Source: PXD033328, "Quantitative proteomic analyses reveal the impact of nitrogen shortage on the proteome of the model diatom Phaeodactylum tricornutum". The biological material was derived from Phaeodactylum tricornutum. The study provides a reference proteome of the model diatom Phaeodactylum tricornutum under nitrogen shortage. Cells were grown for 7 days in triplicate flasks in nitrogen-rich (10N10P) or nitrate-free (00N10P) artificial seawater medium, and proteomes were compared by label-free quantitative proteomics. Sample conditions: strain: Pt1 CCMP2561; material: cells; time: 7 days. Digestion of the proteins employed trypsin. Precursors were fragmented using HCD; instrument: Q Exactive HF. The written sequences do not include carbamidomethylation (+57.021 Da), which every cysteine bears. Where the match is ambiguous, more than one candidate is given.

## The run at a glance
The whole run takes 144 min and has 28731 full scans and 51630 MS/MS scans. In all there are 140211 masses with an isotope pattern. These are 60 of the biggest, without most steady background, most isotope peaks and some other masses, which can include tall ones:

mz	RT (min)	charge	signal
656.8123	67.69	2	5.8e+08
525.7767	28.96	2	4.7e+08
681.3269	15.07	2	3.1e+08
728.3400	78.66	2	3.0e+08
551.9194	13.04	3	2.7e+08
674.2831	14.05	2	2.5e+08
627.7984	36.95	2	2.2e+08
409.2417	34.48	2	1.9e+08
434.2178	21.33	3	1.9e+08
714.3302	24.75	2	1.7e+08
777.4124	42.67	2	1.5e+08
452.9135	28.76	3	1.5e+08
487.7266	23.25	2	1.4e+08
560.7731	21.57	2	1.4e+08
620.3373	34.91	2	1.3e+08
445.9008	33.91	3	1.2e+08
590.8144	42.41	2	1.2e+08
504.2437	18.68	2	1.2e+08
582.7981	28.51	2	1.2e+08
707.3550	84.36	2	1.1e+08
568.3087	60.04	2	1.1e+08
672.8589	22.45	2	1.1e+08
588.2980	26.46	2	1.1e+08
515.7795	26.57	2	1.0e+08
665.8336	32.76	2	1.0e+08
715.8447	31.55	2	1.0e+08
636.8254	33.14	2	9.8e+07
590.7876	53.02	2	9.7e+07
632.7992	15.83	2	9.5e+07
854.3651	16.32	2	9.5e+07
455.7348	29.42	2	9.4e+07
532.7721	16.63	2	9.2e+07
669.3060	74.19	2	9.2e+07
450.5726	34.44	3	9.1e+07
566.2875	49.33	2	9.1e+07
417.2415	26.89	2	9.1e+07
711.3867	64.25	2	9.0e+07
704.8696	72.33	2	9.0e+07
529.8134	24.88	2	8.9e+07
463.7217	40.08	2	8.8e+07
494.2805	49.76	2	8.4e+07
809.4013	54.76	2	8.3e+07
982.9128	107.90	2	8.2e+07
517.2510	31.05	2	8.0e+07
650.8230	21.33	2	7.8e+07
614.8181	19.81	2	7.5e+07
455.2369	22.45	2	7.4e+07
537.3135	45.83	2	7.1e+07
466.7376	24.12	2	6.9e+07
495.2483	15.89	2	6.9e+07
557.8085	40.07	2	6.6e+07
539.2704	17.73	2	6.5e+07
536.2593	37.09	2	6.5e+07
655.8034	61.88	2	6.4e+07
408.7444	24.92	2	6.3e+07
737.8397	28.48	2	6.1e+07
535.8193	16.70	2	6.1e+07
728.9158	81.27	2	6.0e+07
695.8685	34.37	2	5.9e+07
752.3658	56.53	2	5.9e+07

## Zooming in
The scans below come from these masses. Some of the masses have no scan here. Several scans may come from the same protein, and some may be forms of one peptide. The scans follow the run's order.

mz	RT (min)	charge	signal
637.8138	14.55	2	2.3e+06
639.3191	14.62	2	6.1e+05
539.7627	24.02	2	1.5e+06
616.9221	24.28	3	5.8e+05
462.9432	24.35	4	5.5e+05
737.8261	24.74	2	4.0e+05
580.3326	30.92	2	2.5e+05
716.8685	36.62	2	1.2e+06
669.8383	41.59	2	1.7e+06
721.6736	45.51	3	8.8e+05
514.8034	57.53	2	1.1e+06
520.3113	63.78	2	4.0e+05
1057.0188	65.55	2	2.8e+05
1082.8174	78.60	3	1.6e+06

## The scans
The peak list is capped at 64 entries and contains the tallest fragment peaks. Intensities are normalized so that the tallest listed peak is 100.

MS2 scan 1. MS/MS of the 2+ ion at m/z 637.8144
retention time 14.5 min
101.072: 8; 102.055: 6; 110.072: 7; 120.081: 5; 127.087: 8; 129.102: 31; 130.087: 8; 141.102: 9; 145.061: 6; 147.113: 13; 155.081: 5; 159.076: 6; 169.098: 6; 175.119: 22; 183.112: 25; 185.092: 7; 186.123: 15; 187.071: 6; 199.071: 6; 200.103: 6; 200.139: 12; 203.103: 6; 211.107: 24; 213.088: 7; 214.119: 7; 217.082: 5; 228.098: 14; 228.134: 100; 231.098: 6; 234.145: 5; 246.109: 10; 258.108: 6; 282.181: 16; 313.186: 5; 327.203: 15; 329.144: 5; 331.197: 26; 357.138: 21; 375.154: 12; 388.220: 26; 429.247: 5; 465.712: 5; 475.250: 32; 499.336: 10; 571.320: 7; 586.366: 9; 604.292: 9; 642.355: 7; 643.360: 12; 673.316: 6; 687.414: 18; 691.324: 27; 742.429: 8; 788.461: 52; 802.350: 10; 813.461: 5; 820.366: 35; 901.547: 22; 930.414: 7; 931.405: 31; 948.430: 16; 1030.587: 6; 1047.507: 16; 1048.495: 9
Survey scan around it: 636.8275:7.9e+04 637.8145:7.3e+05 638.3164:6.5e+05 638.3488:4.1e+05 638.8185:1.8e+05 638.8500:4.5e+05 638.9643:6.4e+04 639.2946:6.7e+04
Identified fragments: 101.072 imm Q, 102.055 imm E, 127.087 GP-CO internal, 129.102 y1-H2O, 130.087 y1-NH3, 147.113 y1, 155.081 GP internal, 185.092 PS internal, 186.123 NV-CO internal, 199.071 ES-H2O internal, 200.139 a2, 211.107 b2-NH3, 214.119 NV internal, 217.082 ES internal, 228.134 b2, 234.145 y2, 258.108 QE internal, 313.186 y3-H2O, 327.203 b3, 329.144 SGPS internal, 331.197 y3, 388.220 y4, 465.712 y9-H2O 2+, 475.250 y5, 604.292 y6, 673.316 y7-H2O, 691.324 y7, 802.350 y8-H2O, 820.366 y8, 930.414 y9-H2O, 931.405 y9-NH3, 948.430 y9, 1047.507 y10
ID: LNVQESESGPSK
Conf.: 99%
Lower-ranked matches: none
Looks chimeric with: SGTEITTSPVKR (2+, m/z 638.35): 145.061 b2, 175.119 y1, 246.109 b3, 375.154 b4, 499.336 y4, 586.366 y5, 687.414 y6, 788.461 y7, 901.547 y8, 1030.587 y9

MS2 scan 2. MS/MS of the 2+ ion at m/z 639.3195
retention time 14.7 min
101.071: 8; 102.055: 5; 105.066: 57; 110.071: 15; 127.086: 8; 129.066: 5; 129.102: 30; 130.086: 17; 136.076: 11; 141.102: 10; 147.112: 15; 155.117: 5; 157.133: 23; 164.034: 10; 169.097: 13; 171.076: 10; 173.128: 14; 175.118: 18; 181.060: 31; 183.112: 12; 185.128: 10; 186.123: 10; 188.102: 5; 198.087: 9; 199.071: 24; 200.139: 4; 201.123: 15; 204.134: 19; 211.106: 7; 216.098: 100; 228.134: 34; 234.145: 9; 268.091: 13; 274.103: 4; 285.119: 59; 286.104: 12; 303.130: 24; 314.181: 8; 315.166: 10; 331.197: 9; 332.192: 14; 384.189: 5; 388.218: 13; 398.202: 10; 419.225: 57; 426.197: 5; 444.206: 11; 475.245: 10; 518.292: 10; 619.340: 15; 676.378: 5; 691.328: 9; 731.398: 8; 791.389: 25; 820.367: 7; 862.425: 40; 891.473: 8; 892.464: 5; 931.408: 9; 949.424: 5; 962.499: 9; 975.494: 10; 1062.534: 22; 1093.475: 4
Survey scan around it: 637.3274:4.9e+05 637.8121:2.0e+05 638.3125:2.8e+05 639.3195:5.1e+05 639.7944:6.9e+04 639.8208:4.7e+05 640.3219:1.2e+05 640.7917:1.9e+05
Identified fragments: 101.071 imm Q, 102.055 imm E, 129.102 y1-H2O, 130.086 y1-NH3, 147.112 y1, 200.139 a2, 211.106 b2-NH3, 228.134 b2, 234.145 y2, 331.197 y3, 388.218 y4, 475.245 y5, 691.328 y7, 820.367 y8
ID: LNVQESESGPSK with an M+3 precursor
Conf.: 90%
Lower-ranked matches: none

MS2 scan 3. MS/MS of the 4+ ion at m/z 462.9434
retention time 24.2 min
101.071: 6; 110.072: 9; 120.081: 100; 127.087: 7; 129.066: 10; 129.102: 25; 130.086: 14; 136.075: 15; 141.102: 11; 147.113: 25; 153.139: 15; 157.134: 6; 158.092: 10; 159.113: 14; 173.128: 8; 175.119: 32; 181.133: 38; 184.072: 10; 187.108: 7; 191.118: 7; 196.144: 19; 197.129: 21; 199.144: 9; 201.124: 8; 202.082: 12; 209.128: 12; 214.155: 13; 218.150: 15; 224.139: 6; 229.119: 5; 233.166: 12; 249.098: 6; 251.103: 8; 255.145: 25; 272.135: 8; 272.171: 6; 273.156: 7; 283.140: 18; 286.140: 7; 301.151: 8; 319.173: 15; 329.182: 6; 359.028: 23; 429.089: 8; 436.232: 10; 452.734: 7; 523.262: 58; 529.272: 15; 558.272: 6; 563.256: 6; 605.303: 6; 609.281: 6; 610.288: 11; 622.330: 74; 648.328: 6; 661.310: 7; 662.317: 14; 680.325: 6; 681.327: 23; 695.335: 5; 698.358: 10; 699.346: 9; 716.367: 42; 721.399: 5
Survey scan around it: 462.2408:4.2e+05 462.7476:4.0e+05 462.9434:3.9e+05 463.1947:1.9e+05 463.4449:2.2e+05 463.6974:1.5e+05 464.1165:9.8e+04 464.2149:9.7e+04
Identified fragments: 110.072 imm H, 120.081 imm F, 158.092 y1-NH3, 175.119 y1, 249.098 b2-H2O, 319.173 y3, 563.256 y5-NH3
ID: EHDDNHDSTFANFGSR
Conf.: 60%
Lower-ranked matches: another sequence or form, probability 40%

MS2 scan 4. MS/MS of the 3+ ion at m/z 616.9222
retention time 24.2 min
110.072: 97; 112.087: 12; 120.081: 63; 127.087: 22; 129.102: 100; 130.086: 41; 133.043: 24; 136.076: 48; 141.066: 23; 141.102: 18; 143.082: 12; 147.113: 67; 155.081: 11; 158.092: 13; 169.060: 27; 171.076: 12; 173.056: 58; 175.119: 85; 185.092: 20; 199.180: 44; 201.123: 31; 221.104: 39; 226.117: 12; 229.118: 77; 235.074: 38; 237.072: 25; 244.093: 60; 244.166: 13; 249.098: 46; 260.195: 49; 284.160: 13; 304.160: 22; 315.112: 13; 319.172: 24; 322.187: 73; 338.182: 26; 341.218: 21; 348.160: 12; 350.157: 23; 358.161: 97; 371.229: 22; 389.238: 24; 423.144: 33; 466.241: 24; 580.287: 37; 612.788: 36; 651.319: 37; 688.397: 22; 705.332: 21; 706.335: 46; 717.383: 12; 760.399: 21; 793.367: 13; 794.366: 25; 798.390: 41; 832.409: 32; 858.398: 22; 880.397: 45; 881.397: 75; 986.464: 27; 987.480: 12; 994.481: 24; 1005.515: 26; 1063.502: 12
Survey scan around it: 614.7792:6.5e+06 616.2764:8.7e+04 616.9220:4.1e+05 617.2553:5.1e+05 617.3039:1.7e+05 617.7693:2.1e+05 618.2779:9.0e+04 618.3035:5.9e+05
Identified fragments: 110.072 imm H, 112.087 imm R-NH3, 120.081 imm F, 158.092 y1-NH3, 175.119 y1, 249.098 b2-H2O, 319.172 y3, 423.144 b7-H2O 2+, 466.241 y4, 580.287 y5, 651.319 y6, 798.390 y7, 986.464 y9
ID: EHDDNHDSTFANFGSR
Conf.: 90%
Lower-ranked matches: none

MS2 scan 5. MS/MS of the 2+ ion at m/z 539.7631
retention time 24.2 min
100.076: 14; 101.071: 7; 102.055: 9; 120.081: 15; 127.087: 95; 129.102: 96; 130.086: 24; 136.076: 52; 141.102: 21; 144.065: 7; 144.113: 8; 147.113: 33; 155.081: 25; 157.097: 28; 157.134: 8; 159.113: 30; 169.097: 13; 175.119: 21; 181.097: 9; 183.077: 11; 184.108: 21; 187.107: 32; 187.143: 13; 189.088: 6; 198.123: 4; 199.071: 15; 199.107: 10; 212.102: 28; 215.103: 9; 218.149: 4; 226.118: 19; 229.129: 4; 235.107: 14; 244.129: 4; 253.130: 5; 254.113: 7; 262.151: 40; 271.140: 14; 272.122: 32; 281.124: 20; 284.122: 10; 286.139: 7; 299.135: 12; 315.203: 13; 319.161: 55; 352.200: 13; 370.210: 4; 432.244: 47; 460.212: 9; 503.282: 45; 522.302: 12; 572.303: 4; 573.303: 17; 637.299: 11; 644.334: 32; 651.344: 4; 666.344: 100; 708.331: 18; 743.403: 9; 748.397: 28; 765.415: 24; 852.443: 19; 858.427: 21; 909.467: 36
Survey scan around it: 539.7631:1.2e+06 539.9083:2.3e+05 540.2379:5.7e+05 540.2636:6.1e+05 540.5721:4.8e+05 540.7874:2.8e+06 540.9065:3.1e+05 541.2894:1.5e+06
Identified fragments: 129.102 a2, 157.097 b2, 175.119 y1, 244.129 a3, 254.113 b3-H2O, 262.151 y2, 272.122 b3, 460.212 y4-CH4SO, 637.299 y5, 644.334 y6-CH4SO, 708.331 y6, 743.403 y7-CH4SO, 858.427 y8-CH4SO
ID: GVDVALM[+15.9949]DSR
Conf.: 99%
Lower-ranked matches: none

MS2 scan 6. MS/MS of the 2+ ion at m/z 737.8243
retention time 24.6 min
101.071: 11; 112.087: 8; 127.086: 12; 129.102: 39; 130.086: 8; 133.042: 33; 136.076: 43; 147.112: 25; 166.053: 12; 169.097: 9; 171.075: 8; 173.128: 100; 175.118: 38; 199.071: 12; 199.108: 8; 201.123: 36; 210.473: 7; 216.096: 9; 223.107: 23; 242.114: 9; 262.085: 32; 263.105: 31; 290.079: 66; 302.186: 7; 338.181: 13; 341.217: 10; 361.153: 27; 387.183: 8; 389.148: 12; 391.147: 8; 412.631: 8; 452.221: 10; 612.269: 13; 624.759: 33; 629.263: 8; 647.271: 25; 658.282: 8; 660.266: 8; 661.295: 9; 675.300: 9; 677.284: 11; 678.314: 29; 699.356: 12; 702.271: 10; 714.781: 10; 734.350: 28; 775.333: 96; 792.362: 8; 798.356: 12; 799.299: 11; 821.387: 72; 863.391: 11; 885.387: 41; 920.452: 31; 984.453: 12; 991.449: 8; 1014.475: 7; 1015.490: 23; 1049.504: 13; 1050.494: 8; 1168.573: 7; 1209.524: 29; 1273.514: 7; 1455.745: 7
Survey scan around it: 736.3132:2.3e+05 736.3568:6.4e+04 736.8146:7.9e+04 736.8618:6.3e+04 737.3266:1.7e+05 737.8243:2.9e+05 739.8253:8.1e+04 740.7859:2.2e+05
Identified fragments: 112.087 imm R-NH3, 133.042 imm C(cam), 173.128 a2, 175.118 y1, 201.123 b2, 361.153 b3, 389.148 VCE internal, 658.282 b6-H2O, 798.356 y7, 821.387 y8-CH4SO, 885.387 y8, 920.452 y9-CH4SO, 984.453 y9, 1049.504 y10-CH4SO, 1209.524 y11-CH4SO
ID: TVCEVSGNFM[+15.9949]SAR with an M+1 precursor
Conf.: 99%
Lower-ranked matches: none

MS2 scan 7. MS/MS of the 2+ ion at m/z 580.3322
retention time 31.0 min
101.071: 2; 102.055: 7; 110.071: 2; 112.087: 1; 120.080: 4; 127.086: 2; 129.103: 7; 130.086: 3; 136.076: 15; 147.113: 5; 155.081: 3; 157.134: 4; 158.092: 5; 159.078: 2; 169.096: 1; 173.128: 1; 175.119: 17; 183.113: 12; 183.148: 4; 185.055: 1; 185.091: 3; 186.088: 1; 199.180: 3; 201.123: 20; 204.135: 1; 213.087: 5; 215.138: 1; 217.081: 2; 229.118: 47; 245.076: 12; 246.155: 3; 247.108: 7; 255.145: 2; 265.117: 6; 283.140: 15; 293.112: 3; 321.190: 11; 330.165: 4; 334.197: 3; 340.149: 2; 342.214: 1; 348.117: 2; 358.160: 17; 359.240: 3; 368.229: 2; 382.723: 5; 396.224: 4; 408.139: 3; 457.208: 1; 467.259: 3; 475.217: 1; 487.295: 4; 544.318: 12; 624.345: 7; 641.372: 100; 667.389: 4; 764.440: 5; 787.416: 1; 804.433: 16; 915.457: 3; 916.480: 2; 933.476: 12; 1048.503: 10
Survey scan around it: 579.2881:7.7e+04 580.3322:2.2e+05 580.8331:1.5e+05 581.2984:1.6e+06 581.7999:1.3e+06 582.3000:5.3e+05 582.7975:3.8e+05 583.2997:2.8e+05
Identified fragments: 112.087 imm R-NH3, 158.092 a2, 175.119 y1, 186.088 b2, 255.145 a3, 283.140 b3, 334.197 y7 2+, 368.229 a4, 382.723 y8 2+, 396.224 b4, 667.389 y7, 764.440 y8
ID: NAPLPPGAAVPR
Conf.: 65%
Lower-ranked matches: another sequence or form, probability 35%
Looks chimeric with: LDEYPGQLAR (2+, m/z 581.30): 229.118 b2, 246.155 y2, 358.160 b3, 359.240 y3, 487.295 y4, 544.318 y5, 641.372 y6, 804.433 y7, 933.476 y8, 1048.503 y9

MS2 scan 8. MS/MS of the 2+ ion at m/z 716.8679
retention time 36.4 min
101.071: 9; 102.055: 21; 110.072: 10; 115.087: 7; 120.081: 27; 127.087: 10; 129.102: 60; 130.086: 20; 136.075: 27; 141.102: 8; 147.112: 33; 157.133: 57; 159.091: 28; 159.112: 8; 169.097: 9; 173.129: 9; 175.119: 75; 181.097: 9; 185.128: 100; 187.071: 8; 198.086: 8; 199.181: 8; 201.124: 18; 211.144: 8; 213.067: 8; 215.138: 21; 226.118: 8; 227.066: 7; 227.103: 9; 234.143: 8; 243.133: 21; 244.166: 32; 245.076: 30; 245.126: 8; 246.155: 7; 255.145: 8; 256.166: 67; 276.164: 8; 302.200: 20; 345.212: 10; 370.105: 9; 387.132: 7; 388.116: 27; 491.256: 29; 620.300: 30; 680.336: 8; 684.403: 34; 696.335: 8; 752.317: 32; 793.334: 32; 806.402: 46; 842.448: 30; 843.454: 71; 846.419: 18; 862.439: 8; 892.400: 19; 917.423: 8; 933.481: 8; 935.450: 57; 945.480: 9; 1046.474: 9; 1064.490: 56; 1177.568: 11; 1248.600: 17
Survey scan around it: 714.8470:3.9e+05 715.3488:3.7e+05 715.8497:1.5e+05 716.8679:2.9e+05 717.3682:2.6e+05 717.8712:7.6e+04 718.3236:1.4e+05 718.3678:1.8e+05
Identified fragments: 101.071 imm Q, 102.055 imm E, 157.133 a2, 175.119 y1, 185.128 b2, 256.166 b3, 276.164 y2, 491.256 y4, 620.300 y5, 806.402 y7, 917.423 y8-H2O, 935.450 y8, 1046.474 y9-H2O, 1064.490 y9, 1177.568 y10, 1248.600 y11
ID: LAALEESVESQTR
Conf.: 99%
Lower-ranked matches: none

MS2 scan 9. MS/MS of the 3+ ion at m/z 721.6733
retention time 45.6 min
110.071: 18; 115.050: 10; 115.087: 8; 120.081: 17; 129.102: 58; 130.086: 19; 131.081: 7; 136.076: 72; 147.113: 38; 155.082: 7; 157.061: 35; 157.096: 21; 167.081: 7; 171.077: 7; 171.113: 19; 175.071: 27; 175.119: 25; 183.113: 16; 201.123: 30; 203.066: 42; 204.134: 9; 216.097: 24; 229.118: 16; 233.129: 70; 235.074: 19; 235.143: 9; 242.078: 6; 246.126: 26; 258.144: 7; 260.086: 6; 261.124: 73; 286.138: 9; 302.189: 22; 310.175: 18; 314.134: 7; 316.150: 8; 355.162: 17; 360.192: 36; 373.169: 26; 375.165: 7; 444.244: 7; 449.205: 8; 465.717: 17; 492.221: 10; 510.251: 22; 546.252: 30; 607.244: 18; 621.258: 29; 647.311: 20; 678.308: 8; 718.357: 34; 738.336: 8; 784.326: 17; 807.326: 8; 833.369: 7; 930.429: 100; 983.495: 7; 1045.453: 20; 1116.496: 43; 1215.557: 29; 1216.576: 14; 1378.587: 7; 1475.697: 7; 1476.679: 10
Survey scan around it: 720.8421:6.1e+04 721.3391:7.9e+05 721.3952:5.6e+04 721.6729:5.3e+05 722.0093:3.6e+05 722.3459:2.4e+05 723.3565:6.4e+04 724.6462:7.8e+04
Identified fragments: 110.071 imm H, 129.102 y1-H2O, 130.086 y1-NH3, 136.076 imm Y, 147.113 y1, 157.096 GV internal, 171.113 LG internal, 175.071 a2, 183.113 VT-H2O internal, 201.123 VT internal, 203.066 b2, 216.097 TN internal, 229.118 DL internal, 233.129 PY-CO internal, 258.144 GVT internal, 261.124 PY internal, 286.138 DLG internal, 310.175 y2, 316.150 b3, 355.162 b4-H2O, 360.192 PYV internal, 373.169 b4, 375.165 NPY internal, 465.717 y8 2+, 492.221 PDAHA internal, 510.251 y4, 546.252 PYVAD internal, 621.258 PDAHAE internal, 647.311 y5, 718.357 y6, 738.336 y13 2+, 833.369 y7, 930.429 y8, 1045.453 y9, 1116.496 y10, 1215.557 y11
ID: SDLGVTNPYVADPDAHAEYK with an M+1 precursor
Conf.: 98%
Lower-ranked matches: none

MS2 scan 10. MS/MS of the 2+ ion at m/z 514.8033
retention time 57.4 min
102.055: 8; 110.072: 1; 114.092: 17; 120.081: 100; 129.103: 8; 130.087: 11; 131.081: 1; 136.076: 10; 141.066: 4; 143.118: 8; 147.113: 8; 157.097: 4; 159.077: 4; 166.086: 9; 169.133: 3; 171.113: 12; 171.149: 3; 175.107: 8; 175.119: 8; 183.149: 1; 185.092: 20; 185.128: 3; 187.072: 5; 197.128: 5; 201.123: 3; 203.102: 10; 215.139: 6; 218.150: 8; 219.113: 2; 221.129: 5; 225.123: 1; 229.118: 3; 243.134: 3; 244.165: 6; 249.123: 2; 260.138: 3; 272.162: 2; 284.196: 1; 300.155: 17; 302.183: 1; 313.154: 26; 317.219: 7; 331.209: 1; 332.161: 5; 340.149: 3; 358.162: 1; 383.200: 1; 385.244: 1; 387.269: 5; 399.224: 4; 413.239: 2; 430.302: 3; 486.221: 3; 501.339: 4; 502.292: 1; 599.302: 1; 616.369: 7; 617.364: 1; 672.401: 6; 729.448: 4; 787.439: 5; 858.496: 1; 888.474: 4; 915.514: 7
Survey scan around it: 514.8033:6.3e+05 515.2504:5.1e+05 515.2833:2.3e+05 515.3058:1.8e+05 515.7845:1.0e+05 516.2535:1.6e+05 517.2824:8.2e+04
Identified fragments: 102.055 imm E, 129.103 y1-H2O, 130.087 y1-NH3, 143.118 a2, 147.113 y1, 171.113 b2, 201.123 y2-NH3, 218.150 y2, 272.162 a3, 284.196 ALV internal, 300.155 b3, 317.219 y3, 340.149 ELD-H2O internal, 358.162 ELD internal, 385.244 a4, 399.224 DALV internal, 413.239 b4, 430.302 y4, 501.339 y5, 599.302 b6, 616.369 y6, 729.448 y7, 858.496 y8, 915.514 y9
ID: LGELDALVAK
Conf.: 99%
Lower-ranked matches: none

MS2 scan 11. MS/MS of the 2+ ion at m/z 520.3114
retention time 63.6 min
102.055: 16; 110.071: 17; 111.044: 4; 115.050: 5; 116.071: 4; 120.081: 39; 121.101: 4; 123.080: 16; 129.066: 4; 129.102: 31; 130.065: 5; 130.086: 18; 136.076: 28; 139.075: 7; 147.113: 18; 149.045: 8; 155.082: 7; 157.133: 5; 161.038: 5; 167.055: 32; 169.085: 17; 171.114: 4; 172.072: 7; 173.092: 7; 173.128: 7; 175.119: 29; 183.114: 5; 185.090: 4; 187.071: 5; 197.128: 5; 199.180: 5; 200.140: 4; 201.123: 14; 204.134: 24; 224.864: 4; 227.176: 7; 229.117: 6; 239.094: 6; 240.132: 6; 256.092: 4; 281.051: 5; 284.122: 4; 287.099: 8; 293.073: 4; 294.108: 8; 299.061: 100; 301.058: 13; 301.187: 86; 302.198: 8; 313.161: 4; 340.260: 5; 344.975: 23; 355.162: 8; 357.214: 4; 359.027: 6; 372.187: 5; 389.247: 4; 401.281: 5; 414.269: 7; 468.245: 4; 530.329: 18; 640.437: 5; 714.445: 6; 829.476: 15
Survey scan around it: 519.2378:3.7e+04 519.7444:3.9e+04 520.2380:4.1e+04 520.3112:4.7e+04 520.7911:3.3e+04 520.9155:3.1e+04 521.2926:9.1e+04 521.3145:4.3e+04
Identified fragments: 115.050 b2, 129.102 y1-H2O, 130.086 y1-NH3, 147.113 y1, 172.072 b3, 204.134 y2, 287.099 b4, 301.187 y3, 340.260 LLL internal, 414.269 y4, 640.437 y6
ID: GGGDLLLLPGK
Conf.: 99%
Lower-ranked matches: none

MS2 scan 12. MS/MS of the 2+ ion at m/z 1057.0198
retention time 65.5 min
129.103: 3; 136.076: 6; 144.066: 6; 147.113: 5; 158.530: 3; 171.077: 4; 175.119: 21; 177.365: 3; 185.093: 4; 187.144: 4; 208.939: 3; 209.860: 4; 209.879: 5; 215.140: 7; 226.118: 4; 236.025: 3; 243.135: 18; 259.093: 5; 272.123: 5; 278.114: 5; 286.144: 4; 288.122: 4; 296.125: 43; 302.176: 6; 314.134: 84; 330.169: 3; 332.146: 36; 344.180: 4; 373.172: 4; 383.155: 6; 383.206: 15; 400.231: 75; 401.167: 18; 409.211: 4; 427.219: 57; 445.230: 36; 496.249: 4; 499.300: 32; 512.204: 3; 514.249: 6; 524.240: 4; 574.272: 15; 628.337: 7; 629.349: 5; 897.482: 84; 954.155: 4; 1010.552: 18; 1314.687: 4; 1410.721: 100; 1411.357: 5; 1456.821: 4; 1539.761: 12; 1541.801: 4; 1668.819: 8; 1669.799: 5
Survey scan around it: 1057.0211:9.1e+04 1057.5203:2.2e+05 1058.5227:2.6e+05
Identified fragments: 144.066 b1, 175.119 y1, 185.093 PS internal, 187.144 TL-CO internal, 215.140 TL internal, 226.118 PQ internal, 243.135 LE internal, 259.093 EE internal, 272.123 PSS internal, 314.134 b3-H2O, 330.169 SEL internal, 332.146 b3, 344.180 TLE internal, 383.206 y3-NH3, 400.231 y3, 401.167 EPSS internal, 427.219 b4-H2O, 445.230 b4, 499.300 y4, 514.249 PSSEL internal, 574.272 b5, 628.337 y5, 897.482 y8, 1410.721 y13, 1539.761 y14, 1668.819 y15
ID: [+42.0106]-TSTLEEPSSELPTAEVPQR
Conf.: 99%
Lower-ranked matches: none

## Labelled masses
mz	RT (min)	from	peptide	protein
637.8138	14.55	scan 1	LNVQESESGPSK	Uncharacterized protein (B7G5J6)
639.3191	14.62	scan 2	LNVQESESGPSK with an M+3 precursor	Uncharacterized protein (B7G5J6)
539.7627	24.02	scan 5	GVDVALM[+15.9949]DSR	Uncharacterized protein (B7G5J6)
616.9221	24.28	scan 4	EHDDNHDSTFANFGSR	Uncharacterized protein (B7G5J6)
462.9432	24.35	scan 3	EHDDNHDSTFANFGSR (uncertain)	Uncharacterized protein (B7G5J6), if the peptide is right
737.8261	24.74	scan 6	TVCEVSGNFM[+15.9949]SAR with an M+1 precursor	Uncharacterized protein (A0A8J9S1Z0)
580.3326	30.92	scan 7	NAPLPPGAAVPR (uncertain)	Uncharacterized protein (A0A8J9S1Z0), if the peptide is right
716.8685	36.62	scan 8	LAALEESVESQTR	Uncharacterized protein (A0A8J9S1Z0)
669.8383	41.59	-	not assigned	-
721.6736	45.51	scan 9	SDLGVTNPYVADPDAHAEYK with an M+1 precursor	Uncharacterized protein (A0A8J9S1Z0)
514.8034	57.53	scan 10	LGELDALVAK	Uncharacterized protein (A0A8J9S1Z0)
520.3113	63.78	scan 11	GGGDLLLLPGK	Uncharacterized protein (A0A8J9S1Z0)
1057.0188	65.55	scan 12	[+42.0106]-TSTLEEPSSELPTAEVPQR	Uncharacterized protein (B7G5J6)
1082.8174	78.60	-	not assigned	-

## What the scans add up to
- Scans 1, 2, 4, 5 and 12: 4 peptides of Uncharacterized protein (PHATRDRAFT_47973, B7G5J6). These scans cover residues 2-20, 60-69, 135-146 and 166-181 of its 199 residues. Scan 3 may belong here too.
- Scans 6, 8, 9, 10 and 11: 5 peptides of Uncharacterized protein (PTTT1_LOCUS9829, A0A8J9S1Z0). These scans cover residues 35-45, 75-94, 180-189, 318-330 and 344-356 of its 473 residues. Scan 7 may belong here too.